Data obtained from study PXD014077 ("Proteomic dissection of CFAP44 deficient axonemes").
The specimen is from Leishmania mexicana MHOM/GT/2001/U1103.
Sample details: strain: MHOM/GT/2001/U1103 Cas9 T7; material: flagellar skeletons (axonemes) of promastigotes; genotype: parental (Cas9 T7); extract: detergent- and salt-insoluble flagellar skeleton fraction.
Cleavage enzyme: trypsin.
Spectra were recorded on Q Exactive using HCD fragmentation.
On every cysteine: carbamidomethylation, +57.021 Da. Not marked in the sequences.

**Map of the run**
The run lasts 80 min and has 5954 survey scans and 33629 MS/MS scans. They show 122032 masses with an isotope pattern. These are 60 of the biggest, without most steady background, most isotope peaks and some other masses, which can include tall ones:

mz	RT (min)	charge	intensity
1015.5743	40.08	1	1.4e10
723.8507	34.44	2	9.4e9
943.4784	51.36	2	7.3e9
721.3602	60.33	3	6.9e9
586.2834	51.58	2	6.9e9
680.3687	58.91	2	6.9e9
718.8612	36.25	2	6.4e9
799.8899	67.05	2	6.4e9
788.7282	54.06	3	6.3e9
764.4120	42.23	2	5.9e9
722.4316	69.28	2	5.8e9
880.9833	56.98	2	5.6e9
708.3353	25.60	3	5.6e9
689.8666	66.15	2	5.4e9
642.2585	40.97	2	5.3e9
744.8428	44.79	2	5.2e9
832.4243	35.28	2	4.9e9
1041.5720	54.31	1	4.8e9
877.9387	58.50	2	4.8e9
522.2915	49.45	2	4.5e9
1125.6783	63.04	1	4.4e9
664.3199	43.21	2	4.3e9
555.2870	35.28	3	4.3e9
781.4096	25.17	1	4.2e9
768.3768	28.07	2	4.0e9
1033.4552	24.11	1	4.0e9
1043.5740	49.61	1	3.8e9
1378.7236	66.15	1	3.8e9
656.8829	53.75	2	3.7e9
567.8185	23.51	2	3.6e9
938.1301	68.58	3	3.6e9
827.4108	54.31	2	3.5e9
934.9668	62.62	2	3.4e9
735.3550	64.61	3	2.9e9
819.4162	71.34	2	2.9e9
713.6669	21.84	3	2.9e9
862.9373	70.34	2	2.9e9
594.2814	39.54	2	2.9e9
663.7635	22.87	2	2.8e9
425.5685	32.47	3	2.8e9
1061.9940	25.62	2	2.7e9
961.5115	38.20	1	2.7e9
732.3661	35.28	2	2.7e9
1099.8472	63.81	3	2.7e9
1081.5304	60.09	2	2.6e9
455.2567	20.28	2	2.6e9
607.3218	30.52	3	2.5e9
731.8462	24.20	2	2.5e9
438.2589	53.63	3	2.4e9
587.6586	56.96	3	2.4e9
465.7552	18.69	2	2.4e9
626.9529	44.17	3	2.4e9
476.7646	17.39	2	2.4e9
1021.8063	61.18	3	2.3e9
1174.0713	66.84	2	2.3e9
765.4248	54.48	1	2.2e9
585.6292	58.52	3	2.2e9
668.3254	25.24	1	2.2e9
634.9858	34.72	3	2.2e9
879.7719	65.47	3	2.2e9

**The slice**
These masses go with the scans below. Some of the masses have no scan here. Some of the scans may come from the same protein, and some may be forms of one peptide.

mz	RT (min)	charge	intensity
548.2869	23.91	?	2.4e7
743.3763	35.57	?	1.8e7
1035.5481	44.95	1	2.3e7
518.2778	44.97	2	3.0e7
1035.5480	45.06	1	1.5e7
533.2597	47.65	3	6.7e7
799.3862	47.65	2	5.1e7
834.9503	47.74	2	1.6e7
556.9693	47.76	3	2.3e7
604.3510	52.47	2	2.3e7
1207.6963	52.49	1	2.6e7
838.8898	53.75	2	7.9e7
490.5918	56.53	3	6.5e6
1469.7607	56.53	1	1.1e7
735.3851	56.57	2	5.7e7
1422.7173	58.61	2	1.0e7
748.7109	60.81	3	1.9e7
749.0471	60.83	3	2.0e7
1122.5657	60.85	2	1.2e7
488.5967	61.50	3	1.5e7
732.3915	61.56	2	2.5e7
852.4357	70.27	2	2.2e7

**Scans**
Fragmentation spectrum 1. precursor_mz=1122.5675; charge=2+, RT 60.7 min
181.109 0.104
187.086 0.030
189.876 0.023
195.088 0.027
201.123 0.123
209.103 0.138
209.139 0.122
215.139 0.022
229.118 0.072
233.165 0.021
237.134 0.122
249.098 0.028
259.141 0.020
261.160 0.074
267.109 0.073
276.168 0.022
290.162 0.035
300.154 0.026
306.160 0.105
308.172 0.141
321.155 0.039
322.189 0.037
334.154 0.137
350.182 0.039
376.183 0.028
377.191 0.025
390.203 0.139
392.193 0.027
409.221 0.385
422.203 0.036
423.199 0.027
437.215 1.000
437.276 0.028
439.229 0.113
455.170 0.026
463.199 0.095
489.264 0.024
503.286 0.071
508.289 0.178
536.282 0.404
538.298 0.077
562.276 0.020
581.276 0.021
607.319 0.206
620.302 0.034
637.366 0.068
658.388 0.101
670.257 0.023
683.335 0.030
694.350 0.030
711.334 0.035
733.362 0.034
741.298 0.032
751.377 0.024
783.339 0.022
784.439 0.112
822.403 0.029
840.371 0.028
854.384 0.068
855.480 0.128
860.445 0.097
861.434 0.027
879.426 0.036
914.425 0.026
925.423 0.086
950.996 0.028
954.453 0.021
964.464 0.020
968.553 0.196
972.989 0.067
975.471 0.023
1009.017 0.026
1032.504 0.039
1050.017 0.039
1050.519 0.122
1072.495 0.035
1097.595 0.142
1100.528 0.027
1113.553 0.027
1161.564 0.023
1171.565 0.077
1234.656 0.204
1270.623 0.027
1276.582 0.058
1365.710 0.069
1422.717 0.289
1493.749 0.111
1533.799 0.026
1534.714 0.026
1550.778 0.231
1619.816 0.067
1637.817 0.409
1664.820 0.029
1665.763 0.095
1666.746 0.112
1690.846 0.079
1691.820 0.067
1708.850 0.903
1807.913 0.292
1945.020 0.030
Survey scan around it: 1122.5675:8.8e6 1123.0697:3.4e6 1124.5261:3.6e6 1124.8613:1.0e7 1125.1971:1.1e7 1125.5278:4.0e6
Fragment annotation:
276.168 y2 +TR
439.229 y3 +Y
538.298 y4 +V
637.366 y5 +V
784.439 y6 +F
855.480 y7 +A
968.553 y8 +I
1097.595 y9 +E
1234.656 y10 +H
1365.710 y11 +M
1422.717 y12 +G
1493.749 y13 +A
1550.778 y14 +G
1637.817 y15 +S
1708.850 y16 +A
1807.913 y17 +V
972.989 y18 2+ +H
229.118 b2 +DI
300.154 b3 +A
437.215 b4 +H
536.282 b5 +V
607.319 b6 +A
694.350 b7 +S
751.377 b8 +G
822.403 b9 +A
879.426 b10 +G
1276.582 b13 +MHE
259.141 y2-NH3
422.203 y3-NH3
1619.816 y15-H2O
1690.846 y16-H2O
1691.820 y16-NH3
964.464 y18-NH3 2+
733.362 b8-H2O
201.123 a2
409.221 a4
508.289 a5
1113.553 p-H2O 2+
181.109 internal AH-CO
209.103 internal AH
209.139 internal HV-CO
237.134 internal HV
249.098 internal HE-H2O
267.109 internal HE
308.172 internal AHV
322.189 internal IAH
455.170 internal GMHE
Candidate: DIAHVASGAGMHEIAFVVYTR (99%)
Source protein: Clathrin heavy chain (LMXM_36_1630, E9AST4)

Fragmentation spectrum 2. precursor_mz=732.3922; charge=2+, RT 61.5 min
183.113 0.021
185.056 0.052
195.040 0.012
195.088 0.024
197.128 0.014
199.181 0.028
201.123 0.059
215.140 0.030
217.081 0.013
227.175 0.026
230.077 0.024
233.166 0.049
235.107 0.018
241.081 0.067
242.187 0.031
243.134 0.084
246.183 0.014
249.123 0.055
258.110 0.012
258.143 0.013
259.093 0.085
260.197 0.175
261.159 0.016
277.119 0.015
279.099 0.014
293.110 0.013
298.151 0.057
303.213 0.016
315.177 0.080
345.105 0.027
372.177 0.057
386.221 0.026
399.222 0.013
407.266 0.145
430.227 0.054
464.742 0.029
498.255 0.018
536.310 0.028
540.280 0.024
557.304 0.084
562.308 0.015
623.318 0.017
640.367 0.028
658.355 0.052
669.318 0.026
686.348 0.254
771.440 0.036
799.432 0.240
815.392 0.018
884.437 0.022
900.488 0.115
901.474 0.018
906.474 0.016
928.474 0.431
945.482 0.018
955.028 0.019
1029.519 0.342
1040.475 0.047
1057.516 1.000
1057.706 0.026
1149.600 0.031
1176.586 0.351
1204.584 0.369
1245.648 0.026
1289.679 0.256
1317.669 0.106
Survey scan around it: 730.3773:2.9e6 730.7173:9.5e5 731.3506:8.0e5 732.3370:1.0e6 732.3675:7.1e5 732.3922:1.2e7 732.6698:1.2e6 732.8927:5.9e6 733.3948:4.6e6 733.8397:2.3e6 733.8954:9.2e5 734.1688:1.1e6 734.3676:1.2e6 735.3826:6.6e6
Fragment annotation:
260.197 y2 +LK
407.266 y3 +F
536.310 y4 +E
1149.600 y9
315.177 b3 +TGR
557.304 b5 +LE
686.348 b6 +E
799.432 b7 +L
928.474 b8 +E
464.742 b8 2+
1057.516 b9 +E
1204.584 b10 +F
1317.669 b11 +L
242.187 y2-H2O
298.151 b3-NH3
540.280 b5-NH3
669.318 b6-NH3
658.355 a6
771.440 a7
1029.519 a9
1176.586 a10
1289.679 a11
215.140 internal LE-CO
233.166 internal FL-CO
241.081 internal EE-H2O
243.134 internal LE
249.123 internal EF-CO
259.093 internal EE
261.159 internal FL
277.119 internal EF
372.177 internal LEE
Candidate: TGRLEELEEFLK (99%)
Source protein: Clathrin heavy chain (LMXM_36_1630, E9AST4)

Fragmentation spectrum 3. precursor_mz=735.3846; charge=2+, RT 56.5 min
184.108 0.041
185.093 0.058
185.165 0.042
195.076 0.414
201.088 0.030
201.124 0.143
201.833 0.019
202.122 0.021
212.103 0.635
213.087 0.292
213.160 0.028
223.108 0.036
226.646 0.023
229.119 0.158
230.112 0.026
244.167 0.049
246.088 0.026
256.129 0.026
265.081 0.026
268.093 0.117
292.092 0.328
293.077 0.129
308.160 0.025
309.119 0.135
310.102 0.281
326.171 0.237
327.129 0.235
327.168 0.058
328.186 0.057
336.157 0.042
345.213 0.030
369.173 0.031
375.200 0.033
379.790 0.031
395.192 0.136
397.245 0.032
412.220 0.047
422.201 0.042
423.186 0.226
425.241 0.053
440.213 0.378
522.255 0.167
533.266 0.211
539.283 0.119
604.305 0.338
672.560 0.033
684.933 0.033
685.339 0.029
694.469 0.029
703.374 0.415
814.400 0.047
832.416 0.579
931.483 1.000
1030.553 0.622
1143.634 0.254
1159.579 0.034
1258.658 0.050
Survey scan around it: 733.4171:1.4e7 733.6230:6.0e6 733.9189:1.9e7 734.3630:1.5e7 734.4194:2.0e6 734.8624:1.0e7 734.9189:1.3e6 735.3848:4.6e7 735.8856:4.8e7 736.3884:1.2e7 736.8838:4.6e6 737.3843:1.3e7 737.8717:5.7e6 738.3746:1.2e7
Fragment annotation:
375.200 y3 +AER
533.266 y5 +SA
604.305 y6 +A
703.374 y7 +V
832.416 y8 +E
931.483 y9 +V
1030.553 y10 +V
1143.634 y11 +L
1258.658 y12 +D
212.103 b2 +NP
327.129 b3 +D
440.213 b4 +L
539.283 b5 +V
814.400 y8-H2O
195.076 b2-NH3
309.119 b3-H2O
310.102 b3-NH3
422.201 b4-H2O
423.186 b4-NH3
522.255 b5-NH3
184.108 a2
412.220 a4
185.093 internal PD-CO
185.165 internal LV-CO
201.088 internal AE
201.124 internal DL-CO
213.087 internal PD
213.160 internal LV
229.119 internal DL
230.112 internal ASA
326.171 internal PDL
328.186 internal DLV
425.241 internal PDLV
Candidate: NPDLVVEVASAAER (99%)
Source protein: Clathrin heavy chain (LMXM_36_1630, E9AST4)

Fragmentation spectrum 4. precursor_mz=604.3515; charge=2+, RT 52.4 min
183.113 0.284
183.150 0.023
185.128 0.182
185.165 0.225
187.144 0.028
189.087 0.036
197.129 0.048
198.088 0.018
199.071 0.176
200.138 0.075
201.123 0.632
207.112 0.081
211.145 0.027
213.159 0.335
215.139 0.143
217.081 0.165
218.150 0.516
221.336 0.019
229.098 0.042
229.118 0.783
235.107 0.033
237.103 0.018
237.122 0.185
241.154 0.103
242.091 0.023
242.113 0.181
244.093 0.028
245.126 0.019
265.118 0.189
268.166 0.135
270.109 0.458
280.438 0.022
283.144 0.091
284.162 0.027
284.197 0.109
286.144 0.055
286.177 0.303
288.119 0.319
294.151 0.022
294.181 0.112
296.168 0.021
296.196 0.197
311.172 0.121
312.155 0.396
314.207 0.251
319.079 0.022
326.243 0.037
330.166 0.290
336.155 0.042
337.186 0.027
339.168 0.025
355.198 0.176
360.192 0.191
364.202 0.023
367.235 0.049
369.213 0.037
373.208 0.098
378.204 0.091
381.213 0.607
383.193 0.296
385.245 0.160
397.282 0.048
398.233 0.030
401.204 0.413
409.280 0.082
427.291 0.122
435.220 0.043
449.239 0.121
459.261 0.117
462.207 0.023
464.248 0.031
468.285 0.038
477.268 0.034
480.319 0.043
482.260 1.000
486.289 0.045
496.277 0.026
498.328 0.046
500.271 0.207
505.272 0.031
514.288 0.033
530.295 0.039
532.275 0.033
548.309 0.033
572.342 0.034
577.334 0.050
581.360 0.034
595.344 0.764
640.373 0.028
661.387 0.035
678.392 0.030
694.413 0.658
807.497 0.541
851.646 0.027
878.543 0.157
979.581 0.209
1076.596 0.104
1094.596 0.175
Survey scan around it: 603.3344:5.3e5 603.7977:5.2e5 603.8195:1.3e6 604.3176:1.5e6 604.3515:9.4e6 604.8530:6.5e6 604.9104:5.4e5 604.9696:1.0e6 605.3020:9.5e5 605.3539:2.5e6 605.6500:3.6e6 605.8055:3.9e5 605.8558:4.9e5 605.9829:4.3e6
Fragment annotation:
218.150 y2 +AK
381.213 y3 +Y
482.260 y4 +T
595.344 y5 +I
694.413 y6 +V
807.497 y7 +L
979.581 y9 +TA
229.118 b2 +ID
330.166 b3 +T
401.204 b4 +A
514.288 b5 +L
200.138 y2-H2O
464.248 y4-H2O
577.334 y5-H2O
1076.596 y10-H2O
312.155 b3-H2O
383.193 b4-H2O
496.277 b5-H2O
201.123 a2
373.208 a4
486.289 a5
185.128 internal AL
185.165 internal LV-CO
187.144 internal IT-CO
189.087 internal DT-CO
197.129 internal IT-H2O
199.071 internal DT-H2O
207.112 internal YA-CO
213.159 internal LV
215.139 internal IT
217.081 internal DT
235.107 internal YA
237.122 internal TY-CO
265.118 internal TY
268.166 internal TAL-H2O
270.109 internal DTA-H2O
284.197 internal ALV
286.177 internal TAL
288.119 internal DTA
296.196 internal VIT-H2O
314.207 internal VIT
326.243 internal LVI
336.155 internal TYA
360.192 internal ITY-H2O
378.204 internal ITY
385.245 internal TALV
397.282 internal ALVI
427.291 internal LVIT
449.239 internal ITYA
477.268 internal VITY
Candidate: IDTALVITYAK (99%)
Source protein: Clathrin heavy chain (LMXM_36_1630, E9AST4)

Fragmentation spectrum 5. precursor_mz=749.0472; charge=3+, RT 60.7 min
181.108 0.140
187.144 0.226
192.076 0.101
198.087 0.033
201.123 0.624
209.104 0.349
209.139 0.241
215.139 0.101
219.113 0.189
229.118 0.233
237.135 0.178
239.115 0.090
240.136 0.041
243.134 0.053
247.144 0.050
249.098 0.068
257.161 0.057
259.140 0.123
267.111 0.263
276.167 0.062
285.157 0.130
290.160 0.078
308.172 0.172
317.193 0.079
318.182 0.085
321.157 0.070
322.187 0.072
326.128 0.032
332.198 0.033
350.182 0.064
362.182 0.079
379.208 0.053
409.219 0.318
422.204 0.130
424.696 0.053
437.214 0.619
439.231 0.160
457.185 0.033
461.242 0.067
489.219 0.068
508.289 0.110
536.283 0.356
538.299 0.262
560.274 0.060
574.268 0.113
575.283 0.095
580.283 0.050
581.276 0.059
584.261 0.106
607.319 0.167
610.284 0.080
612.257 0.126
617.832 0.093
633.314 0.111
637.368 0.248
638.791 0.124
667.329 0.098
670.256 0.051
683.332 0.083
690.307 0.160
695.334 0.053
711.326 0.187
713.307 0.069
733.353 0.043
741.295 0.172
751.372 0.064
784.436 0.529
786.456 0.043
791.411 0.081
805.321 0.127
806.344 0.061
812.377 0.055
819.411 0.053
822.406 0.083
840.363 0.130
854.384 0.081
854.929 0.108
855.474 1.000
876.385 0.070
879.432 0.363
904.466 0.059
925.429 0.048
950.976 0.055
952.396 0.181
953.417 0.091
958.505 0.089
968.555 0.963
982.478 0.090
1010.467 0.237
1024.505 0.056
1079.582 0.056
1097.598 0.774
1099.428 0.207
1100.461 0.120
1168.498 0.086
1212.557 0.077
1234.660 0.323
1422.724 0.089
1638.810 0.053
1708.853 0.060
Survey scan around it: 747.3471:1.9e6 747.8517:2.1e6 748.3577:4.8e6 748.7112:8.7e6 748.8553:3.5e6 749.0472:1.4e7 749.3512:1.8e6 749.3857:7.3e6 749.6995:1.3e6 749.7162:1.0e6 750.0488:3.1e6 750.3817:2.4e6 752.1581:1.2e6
Fragment annotation:
276.167 y2 +TR
439.231 y3 +Y
538.299 y4 +V
637.368 y5 +V
784.436 y6 +F
855.474 y7 +A
968.555 y8 +I
1097.598 y9 +E
1234.660 y10 +H
617.832 y10 2+
1422.724 y12 +GM
819.411 y15 2+ +SGA
1708.853 y16 +A
854.929 y16 2+
904.466 y17 2+ +V
229.118 b2 +DI
437.214 b4 +AH
219.113 b4 2+
536.283 b5 +V
607.319 b6 +A
751.372 b8 +SG
822.406 b9 +A
879.432 b10 +G
1010.467 b11 +M
574.268 b12 2+ +H
638.791 b13 2+ +E
695.334 b14 2+ +I
259.140 y2-NH3
422.204 y3-NH3
1079.582 y9-H2O
201.123 a2
409.219 a4
508.289 a5
982.478 a11
181.108 internal AH-CO
209.104 internal AH
209.139 internal HV-CO
215.139 internal EI-CO
237.135 internal HV
239.115 internal HE-CO
243.134 internal EI
247.144 internal FV
249.098 internal HE-H2O
267.111 internal HE
308.172 internal AHV
318.182 internal AFV
322.187 internal IAH
326.128 internal GMH
332.198 internal IAF
379.208 internal AHVA
461.242 internal EIAF
Candidate: DIAHVASGAGMHEIAFVVYTR as its M+1 isotope (99%)
Source protein: Clathrin heavy chain (LMXM_36_1630, E9AST4)

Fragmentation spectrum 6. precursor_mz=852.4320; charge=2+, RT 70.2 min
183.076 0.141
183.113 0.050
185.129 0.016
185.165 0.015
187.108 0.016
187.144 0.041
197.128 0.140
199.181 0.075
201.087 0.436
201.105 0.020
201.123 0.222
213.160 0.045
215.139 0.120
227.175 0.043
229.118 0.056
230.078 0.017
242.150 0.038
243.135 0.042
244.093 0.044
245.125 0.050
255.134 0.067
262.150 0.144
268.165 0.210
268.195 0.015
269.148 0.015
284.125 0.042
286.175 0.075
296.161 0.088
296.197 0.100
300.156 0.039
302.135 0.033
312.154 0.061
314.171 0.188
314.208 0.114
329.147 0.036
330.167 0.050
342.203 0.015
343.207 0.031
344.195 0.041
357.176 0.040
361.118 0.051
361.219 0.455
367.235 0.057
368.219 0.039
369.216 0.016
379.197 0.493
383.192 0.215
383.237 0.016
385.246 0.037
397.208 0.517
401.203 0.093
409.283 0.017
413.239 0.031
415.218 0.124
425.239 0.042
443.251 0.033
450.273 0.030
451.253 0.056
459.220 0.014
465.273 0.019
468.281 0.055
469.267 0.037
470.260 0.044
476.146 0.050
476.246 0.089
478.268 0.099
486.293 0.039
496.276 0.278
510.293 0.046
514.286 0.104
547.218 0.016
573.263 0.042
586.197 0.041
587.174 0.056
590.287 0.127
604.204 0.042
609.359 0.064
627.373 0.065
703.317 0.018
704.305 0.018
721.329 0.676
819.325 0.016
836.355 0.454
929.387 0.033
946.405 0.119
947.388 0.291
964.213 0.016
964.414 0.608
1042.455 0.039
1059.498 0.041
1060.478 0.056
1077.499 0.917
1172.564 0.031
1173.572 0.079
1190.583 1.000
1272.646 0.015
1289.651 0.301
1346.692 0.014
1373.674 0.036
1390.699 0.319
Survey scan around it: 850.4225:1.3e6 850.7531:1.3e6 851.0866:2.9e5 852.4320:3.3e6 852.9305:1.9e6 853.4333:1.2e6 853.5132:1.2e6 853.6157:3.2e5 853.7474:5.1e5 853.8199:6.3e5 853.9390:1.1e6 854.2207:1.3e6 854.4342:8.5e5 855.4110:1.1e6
Fragment annotation:
262.150 y2 +SR
361.219 y3 +V
476.246 y4 +D
590.287 y5 +N
721.329 y6 +M
836.355 y7 +D
964.414 y8 +Q
1077.499 y9 +L
1190.583 y10 +L
1289.651 y11 +V
1390.699 y12 +T
201.087 b2 +EA
314.171 b3 +I
415.218 b4 +T
514.286 b5 +V
627.373 b6 +L
245.125 y2-NH3
343.207 y3-H2O
344.195 y3-NH3
459.220 y4-NH3
573.263 y5-NH3
703.317 y6-H2O
704.305 y6-NH3
819.325 y7-NH3
946.405 y8-H2O
947.388 y8-NH3
1060.478 y9-NH3
1172.564 y10-H2O
1373.674 y12-NH3
183.076 b2-H2O
296.161 b3-H2O
397.208 b4-H2O
496.276 b5-H2O
609.359 b6-H2O
286.175 a3
486.293 a5
183.113 internal TV-H2O
185.129 internal AI
185.165 internal VL-CO
187.108 internal VS
187.144 internal IT-CO
197.128 internal IT-H2O
199.181 internal LL-CO
201.123 internal TV
213.160 internal VL
215.139 internal IT
227.175 internal LL
230.078 internal ND
242.150 internal LQ
244.093 internal QD
284.125 internal DVS-H2O
296.197 internal ITV-H2O
302.135 internal DVS
314.208 internal ITV
329.147 internal NDV
357.176 internal LQD
361.118 internal DMN
385.246 internal AITV
470.260 internal LLQD
476.146 internal DMND
Candidate: EAITVLLQDMNDVSR (99%)
Source protein: Clathrin heavy chain (LMXM_36_1630, E9AST4)

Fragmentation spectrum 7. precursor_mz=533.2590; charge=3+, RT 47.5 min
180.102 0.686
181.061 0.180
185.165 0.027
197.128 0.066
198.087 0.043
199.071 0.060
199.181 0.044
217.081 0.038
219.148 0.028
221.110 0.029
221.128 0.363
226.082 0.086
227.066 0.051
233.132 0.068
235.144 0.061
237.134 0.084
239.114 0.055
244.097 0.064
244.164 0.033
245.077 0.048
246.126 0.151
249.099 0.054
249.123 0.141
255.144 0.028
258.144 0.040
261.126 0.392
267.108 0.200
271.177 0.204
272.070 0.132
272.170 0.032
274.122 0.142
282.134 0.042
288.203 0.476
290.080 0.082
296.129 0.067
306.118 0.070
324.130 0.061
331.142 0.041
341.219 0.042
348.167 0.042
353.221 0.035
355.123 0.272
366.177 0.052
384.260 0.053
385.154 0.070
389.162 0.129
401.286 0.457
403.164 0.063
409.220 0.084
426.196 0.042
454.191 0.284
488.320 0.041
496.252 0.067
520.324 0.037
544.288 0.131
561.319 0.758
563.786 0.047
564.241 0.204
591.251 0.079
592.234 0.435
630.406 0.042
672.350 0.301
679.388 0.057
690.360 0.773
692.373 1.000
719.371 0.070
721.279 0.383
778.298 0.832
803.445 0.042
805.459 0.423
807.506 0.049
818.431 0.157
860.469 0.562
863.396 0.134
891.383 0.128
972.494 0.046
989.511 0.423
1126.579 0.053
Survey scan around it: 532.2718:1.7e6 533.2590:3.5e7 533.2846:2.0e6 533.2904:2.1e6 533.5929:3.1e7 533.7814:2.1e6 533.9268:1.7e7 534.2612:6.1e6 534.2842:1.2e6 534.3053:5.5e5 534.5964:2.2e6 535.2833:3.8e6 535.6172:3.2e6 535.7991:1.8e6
Fragment annotation:
288.203 y2 +IR
401.286 y3 +L
561.319 y4 +C
690.360 y5 +E
803.445 y6 +I
860.469 y7 +G
989.511 y8 +E
1126.579 y9 +H
563.786 y9 2+
409.220 y10 3+ +V
244.097 b2 +QD
271.177 y2-NH3
384.260 y3-NH3
544.288 y4-NH3
672.350 y5-H2O
972.494 y8-NH3
226.082 b2-H2O
227.066 b2-NH3
355.123 b3-H2O
454.191 b4-H2O
591.251 b5-H2O
592.234 b5-NH3
296.129 b5-H2O 2+
721.279 b6-NH3
778.298 b7-NH3
389.162 b7-H2O 2+
891.383 b8-NH3
217.081 internal DE-CO
237.134 internal VH
239.114 internal HE-CO
245.077 internal DE
246.126 internal CL-CO
249.099 internal HE-H2O
267.108 internal HE
272.070 internal EC-H2O
274.122 internal CL
290.080 internal EC
306.118 internal HEG-H2O
324.130 internal HEG
348.167 internal EVH-H2O
366.177 internal EVH
385.154 internal IEC-H2O
403.164 internal IEC
Candidate: QDEVHEGIECLIR (99%)
Source protein: Clathrin heavy chain (LMXM_36_1630, E9AST4)

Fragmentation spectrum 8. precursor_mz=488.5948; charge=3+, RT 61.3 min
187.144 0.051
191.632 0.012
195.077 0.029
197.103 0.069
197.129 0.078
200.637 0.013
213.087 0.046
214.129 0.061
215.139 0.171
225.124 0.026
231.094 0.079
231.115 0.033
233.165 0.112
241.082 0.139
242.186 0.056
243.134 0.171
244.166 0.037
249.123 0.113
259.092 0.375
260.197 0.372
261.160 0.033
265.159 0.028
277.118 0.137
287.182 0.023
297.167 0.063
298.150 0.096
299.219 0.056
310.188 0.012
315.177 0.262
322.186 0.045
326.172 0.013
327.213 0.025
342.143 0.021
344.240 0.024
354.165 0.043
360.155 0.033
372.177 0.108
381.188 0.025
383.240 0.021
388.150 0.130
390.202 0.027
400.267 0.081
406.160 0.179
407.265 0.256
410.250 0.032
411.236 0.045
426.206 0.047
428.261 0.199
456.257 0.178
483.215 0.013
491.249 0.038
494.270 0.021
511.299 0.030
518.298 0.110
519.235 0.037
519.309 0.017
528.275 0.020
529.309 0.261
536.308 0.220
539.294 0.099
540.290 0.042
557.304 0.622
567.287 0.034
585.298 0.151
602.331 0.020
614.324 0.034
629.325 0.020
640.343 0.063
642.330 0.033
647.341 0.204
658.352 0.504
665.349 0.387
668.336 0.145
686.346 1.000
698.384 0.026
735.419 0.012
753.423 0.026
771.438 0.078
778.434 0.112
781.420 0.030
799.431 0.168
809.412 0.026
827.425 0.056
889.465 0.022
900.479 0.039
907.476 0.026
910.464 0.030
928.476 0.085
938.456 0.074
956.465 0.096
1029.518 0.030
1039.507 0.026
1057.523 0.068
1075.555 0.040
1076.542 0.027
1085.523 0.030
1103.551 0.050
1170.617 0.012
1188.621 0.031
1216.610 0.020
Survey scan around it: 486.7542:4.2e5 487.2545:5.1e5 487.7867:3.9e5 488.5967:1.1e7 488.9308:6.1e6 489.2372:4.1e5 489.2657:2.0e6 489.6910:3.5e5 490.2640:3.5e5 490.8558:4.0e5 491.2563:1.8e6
The same neutral mass as scan 2, at another charge and at about the same time. Shared peaks include scan 2's b5, b6, b7, b8, b9, y2, y3 and y4.
Fragment annotation:
260.197 y2 +LK
407.265 y3 +F
536.308 y4 +E
665.349 y5 +E
778.434 y6 +L
907.476 y7 +E
315.177 b3 +TGR
428.261 b4 +L
557.304 b5 +E
686.346 b6 +E
799.431 b7 +L
928.476 b8 +E
1057.523 b9 +E
242.186 y2-H2O
518.298 y4-H2O
647.341 y5-H2O
889.465 y7-H2O
297.167 b3-H2O
298.150 b3-NH3
410.250 b4-H2O
411.236 b4-NH3
539.294 b5-H2O
668.336 b6-H2O
781.420 b7-H2O
910.464 b8-H2O
1039.507 b9-H2O
287.182 a3
400.267 a4
529.309 a5
658.352 a6
771.438 a7
900.479 a8
1029.518 a9
214.129 internal GR
215.139 internal LE-CO
225.124 internal LE-H2O
233.165 internal FL-CO
241.082 internal EE-H2O
243.134 internal LE
249.123 internal EF-CO
259.092 internal EE
261.160 internal FL
277.118 internal EF
327.213 internal GRL
354.165 internal LEE-H2O
372.177 internal LEE
388.150 internal EEF-H2O
390.202 internal EFL
406.160 internal EEF
456.257 internal GRLE
528.275 internal RLEE
Candidate: TGRLEELEEFLK (99%)
Source protein: Clathrin heavy chain (LMXM_36_1630, E9AST4)

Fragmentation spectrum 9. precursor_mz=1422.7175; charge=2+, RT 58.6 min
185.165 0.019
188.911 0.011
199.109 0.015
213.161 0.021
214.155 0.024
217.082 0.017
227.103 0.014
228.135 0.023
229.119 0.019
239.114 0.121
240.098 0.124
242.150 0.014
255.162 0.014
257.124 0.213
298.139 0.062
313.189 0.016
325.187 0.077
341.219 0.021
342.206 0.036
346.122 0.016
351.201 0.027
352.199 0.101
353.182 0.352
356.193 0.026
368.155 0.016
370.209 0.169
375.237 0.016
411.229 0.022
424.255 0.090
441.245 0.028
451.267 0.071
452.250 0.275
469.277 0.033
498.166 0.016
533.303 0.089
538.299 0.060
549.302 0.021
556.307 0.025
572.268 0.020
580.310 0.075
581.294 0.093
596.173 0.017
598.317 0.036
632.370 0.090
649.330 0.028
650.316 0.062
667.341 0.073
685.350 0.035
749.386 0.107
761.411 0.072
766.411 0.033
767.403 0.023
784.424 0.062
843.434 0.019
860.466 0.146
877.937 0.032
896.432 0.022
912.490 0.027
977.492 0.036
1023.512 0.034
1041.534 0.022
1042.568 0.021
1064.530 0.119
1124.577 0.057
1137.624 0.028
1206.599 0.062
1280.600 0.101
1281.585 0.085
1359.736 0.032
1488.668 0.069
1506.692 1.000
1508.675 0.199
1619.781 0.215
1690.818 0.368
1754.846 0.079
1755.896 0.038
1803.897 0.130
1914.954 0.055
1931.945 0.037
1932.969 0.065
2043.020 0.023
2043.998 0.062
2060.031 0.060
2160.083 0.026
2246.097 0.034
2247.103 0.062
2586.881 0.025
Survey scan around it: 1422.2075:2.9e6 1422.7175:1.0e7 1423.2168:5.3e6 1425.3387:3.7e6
Fragment annotation:
375.237 y3 +TVR
533.303 y5 +SA
632.370 y6 +V
761.411 y7 +E
977.492 y9 +SE
1064.530 y10 +S
1280.600 y12 +SE
1506.692 y14 +PE
1619.781 y15 +L
1690.818 y16 +A
1803.897 y17 +I
1931.945 y18 +Q
2060.031 y19 +Q
2246.097 y21 +SV
257.124 b2 +QQ
370.209 b3 +L
469.277 b4 +V
598.317 b5 +E
685.350 b6 +S
784.424 b7 +V
912.490 b8 +Q
1488.668 y14-H2O
1914.954 y18-NH3
2043.020 y19-NH3
239.114 b2-H2O
240.098 b2-NH3
352.199 b3-H2O
353.182 b3-NH3
451.267 b4-H2O
452.250 b4-NH3
580.310 b5-H2O
581.294 b5-NH3
667.341 b6-H2O
766.411 b7-H2O
767.403 b7-NH3
1023.512 b9-NH3
185.165 internal LV-CO
199.109 internal PE-CO
213.161 internal LV
214.155 internal QL-CO
217.082 internal ES
227.103 internal PE
228.135 internal VQ
229.119 internal VE
242.150 internal QL
313.189 internal QIA
341.219 internal QLV
346.122 internal ESE
356.193 internal VQQ
441.245 internal QQIA
2247.103 y21 M+1
Candidate: QQLVESVQQIALPESESSEEVSATVR as its M+1 isotope (60%) or QQLVESVQ(deam)QIALPESESSEEVSATVR (20%) or QQLVESVQQ(deam)IALPESESSEEVSATVR (15%)
Source protein: Clathrin heavy chain (LMXM_36_1630, E9AST4)

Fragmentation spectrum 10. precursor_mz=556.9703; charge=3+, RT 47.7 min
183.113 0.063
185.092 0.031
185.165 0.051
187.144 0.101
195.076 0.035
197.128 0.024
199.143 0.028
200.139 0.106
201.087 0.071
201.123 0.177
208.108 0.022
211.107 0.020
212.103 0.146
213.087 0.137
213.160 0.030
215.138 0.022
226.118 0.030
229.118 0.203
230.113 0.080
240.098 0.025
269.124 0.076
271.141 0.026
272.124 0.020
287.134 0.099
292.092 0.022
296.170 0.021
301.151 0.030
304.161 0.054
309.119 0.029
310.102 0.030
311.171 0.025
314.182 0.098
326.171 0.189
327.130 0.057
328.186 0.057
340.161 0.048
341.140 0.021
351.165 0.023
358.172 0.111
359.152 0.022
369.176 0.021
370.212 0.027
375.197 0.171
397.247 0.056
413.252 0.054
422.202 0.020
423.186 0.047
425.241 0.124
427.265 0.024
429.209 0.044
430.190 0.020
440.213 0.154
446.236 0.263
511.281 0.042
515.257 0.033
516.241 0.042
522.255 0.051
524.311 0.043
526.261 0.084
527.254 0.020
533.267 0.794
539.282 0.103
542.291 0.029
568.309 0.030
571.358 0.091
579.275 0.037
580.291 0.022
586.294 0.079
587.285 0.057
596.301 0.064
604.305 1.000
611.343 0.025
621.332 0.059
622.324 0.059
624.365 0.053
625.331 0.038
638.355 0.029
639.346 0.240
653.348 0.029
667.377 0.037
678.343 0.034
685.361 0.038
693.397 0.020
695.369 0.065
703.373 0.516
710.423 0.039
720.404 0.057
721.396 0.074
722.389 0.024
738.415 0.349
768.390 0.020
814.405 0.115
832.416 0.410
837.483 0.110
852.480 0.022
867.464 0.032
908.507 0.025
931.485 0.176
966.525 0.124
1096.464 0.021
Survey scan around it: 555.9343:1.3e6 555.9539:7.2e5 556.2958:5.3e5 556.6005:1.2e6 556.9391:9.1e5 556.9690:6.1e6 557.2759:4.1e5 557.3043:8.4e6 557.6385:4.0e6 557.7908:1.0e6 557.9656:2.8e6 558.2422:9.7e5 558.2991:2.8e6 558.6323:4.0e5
Relative to scan 3, the neutral mass is about 199.13 Da heavier. Shared peaks include scan 3's y3, y5, y6, y7, y8 and y9. Moved by the same mass: that scan's b3 to 526.261 (b5 here), b4 to 639.346 (b6 here), b5 to 738.415 (b7 here).
Fragment annotation:
304.161 y2 +ER
375.197 y3 +A
446.236 y4 +A
533.267 y5 +S
604.305 y6 +A
703.373 y7 +V
832.416 y8 +E
931.485 y9 +V
200.139 b2 +AK
314.182 b3 +N
526.261 b5 +PD
639.346 b6 +L
738.415 b7 +V
837.483 b8 +V
966.525 b9 +E
287.134 y2-NH3
358.172 y3-NH3
429.209 y4-NH3
515.257 y5-H2O
516.241 y5-NH3
586.294 y6-H2O
685.361 y7-H2O
814.405 y8-H2O
183.113 b2-NH3
296.170 b3-H2O
621.332 b6-H2O
622.324 b6-NH3
311.171 b6-H2O 2+
720.404 b7-H2O
710.423 a7
185.092 internal PD-CO
185.165 internal LV-CO
199.143 internal VV
201.087 internal AE
201.123 internal DL-CO
212.103 internal NP
213.087 internal PD
213.160 internal LV
229.118 internal DL
230.113 internal ASA
272.124 internal AAE
301.151 internal ASAA
326.171 internal PDL
327.130 internal NPD
328.186 internal DLV
425.241 internal PDLV
440.213 internal NPDL
524.311 internal PDLVV
653.348 internal PDLVVE
Candidate: AKNPDLVVEVASAAER (99%)
Source protein: Clathrin heavy chain (LMXM_36_1630, E9AST4)

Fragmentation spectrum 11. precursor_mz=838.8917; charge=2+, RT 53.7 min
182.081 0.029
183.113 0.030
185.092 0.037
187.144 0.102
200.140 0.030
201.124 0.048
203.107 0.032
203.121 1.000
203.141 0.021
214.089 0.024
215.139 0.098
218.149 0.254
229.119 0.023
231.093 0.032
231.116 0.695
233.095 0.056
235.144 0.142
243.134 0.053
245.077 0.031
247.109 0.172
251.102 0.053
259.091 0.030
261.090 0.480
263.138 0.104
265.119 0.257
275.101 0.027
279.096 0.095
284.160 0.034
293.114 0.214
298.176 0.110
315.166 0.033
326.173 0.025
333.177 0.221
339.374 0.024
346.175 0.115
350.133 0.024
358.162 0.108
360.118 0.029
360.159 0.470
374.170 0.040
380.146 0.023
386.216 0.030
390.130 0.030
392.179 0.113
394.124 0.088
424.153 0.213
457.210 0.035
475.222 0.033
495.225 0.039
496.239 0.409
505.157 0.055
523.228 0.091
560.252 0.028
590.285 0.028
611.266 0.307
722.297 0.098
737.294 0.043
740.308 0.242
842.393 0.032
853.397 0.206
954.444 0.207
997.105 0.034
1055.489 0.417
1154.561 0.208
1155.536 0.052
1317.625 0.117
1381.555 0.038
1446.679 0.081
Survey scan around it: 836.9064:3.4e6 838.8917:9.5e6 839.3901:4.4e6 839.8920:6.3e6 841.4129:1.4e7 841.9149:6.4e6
Fragment annotation:
218.149 y2 +AK
333.177 y3 +D
496.239 y4 +Y
611.266 y5 +D
740.308 y6 +E
853.397 y7 +L
954.444 y8 +T
1055.489 y9 +T
1154.561 y10 +V
1317.625 y11 +Y
1446.679 y12 +E
231.116 b2 +VM
360.159 b3 +E
523.228 b4 +Y
200.140 y2-H2O
201.124 y2-NH3
315.166 y3-H2O
722.297 y6-H2O
203.121 a2
495.225 a4
187.144 internal TL-CO
215.139 internal TL
233.095 internal ME-CO
235.144 internal YV-CO
243.134 internal LE
245.077 internal ED
251.102 internal DY-CO
261.090 internal ME
263.138 internal YV
265.119 internal EY-CO
275.101 internal EY-H2O
279.096 internal DY
293.114 internal EY
350.133 internal YDA
358.162 internal LED
374.170 internal EYV-H2O
392.179 internal EYV
394.124 internal DYD
424.153 internal MEY
Candidate: VMEYVTTLEDYDAK (99%)
Source protein: Clathrin heavy chain (LMXM_36_1630, E9AST4)

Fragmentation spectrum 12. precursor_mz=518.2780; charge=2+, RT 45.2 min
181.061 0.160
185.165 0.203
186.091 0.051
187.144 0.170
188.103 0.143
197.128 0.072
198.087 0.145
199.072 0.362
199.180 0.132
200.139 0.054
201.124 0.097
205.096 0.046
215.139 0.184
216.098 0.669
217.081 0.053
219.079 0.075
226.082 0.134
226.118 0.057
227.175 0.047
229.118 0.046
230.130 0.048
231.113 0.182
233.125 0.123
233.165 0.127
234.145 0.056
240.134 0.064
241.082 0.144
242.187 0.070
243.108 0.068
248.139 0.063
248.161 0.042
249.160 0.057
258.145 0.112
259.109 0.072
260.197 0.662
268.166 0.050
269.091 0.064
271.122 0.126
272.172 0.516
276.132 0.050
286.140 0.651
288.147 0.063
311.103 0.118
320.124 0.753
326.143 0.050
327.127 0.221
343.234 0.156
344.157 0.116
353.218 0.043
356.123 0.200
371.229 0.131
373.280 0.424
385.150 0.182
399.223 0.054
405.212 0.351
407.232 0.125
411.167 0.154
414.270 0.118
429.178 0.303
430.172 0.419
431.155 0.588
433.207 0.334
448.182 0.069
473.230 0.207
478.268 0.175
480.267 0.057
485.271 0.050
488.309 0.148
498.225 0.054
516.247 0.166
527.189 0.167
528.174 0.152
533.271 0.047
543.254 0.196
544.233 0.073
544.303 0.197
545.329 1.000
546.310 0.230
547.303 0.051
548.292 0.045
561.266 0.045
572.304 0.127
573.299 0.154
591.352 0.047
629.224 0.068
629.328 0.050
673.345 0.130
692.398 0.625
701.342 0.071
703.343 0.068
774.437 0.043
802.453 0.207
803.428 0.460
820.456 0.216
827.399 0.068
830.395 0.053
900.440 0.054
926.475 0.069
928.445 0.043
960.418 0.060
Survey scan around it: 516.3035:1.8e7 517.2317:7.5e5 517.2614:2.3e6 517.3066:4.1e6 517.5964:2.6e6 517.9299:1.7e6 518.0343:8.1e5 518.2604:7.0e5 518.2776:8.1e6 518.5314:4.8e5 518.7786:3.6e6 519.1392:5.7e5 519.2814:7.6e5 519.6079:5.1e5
Fragment annotation:
260.197 y2 +IK
373.280 y3 +L
488.309 y4 +D
545.329 y5 +G
692.398 y6 +F
820.456 y7 +Q
216.098 b2 +TN
344.157 b3 +Q
242.187 y2-H2O
802.453 y7-H2O
803.428 y7-NH3
198.087 b2-H2O
199.072 b2-NH3
326.143 b3-H2O
327.127 b3-NH3
188.103 a2
286.140 internal GDL
320.124 internal FGD
399.223 internal GDLI
433.207 internal FGDL
448.182 internal QFGD
Candidate: TNQFGDLIK (99%)
Source protein: Clathrin heavy chain (LMXM_36_1630, E9AST4)

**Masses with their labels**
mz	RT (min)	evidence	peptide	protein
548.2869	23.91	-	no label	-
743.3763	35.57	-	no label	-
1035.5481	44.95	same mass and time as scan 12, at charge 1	TNQFGDLIK	Clathrin heavy chain (E9AST4)
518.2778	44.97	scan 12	TNQFGDLIK	Clathrin heavy chain (E9AST4)
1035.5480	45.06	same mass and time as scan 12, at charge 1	TNQFGDLIK	Clathrin heavy chain (E9AST4)
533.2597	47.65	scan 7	QDEVHEGIECLIR	Clathrin heavy chain (E9AST4)
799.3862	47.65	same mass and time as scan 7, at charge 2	QDEVHEGIECLIR	Clathrin heavy chain (E9AST4)
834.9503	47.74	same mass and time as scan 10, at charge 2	AKNPDLVVEVASAAER	Clathrin heavy chain (E9AST4)
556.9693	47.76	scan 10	AKNPDLVVEVASAAER	Clathrin heavy chain (E9AST4)
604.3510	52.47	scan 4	IDTALVITYAK	Clathrin heavy chain (E9AST4)
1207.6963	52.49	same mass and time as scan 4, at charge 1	IDTALVITYAK	Clathrin heavy chain (E9AST4)
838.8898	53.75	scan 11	VMEYVTTLEDYDAK	Clathrin heavy chain (E9AST4)
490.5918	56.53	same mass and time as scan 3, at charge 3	NPDLVVEVASAAER	Clathrin heavy chain (E9AST4)
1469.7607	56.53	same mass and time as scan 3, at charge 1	NPDLVVEVASAAER	Clathrin heavy chain (E9AST4)
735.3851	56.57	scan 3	NPDLVVEVASAAER	Clathrin heavy chain (E9AST4)
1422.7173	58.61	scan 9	QQLVESVQQIALPESESSEEVSATVR as its M+1 isotope (uncertain)	Clathrin heavy chain (E9AST4)
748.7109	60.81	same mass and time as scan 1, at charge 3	DIAHVASGAGMHEIAFVVYTR	Clathrin heavy chain (E9AST4)
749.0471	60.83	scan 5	DIAHVASGAGMHEIAFVVYTR as its M+1 isotope	Clathrin heavy chain (E9AST4)
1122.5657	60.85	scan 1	DIAHVASGAGMHEIAFVVYTR	Clathrin heavy chain (E9AST4)
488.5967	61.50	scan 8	TGRLEELEEFLK	Clathrin heavy chain (E9AST4)
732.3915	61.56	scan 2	TGRLEELEEFLK	Clathrin heavy chain (E9AST4)
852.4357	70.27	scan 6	EAITVLLQDMNDVSR	Clathrin heavy chain (E9AST4)

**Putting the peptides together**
- Scans 1, 2, 3, 4, 5, 6, 7, 8, 9, 10, 11 and 12: 10 peptides of Clathrin heavy chain (LMXM_36_1630, E9AST4). These scans cover residues 984-1009, 1055-1089, 1095-1109, 1133-1170 and 1186-1208 of its 1693 residues.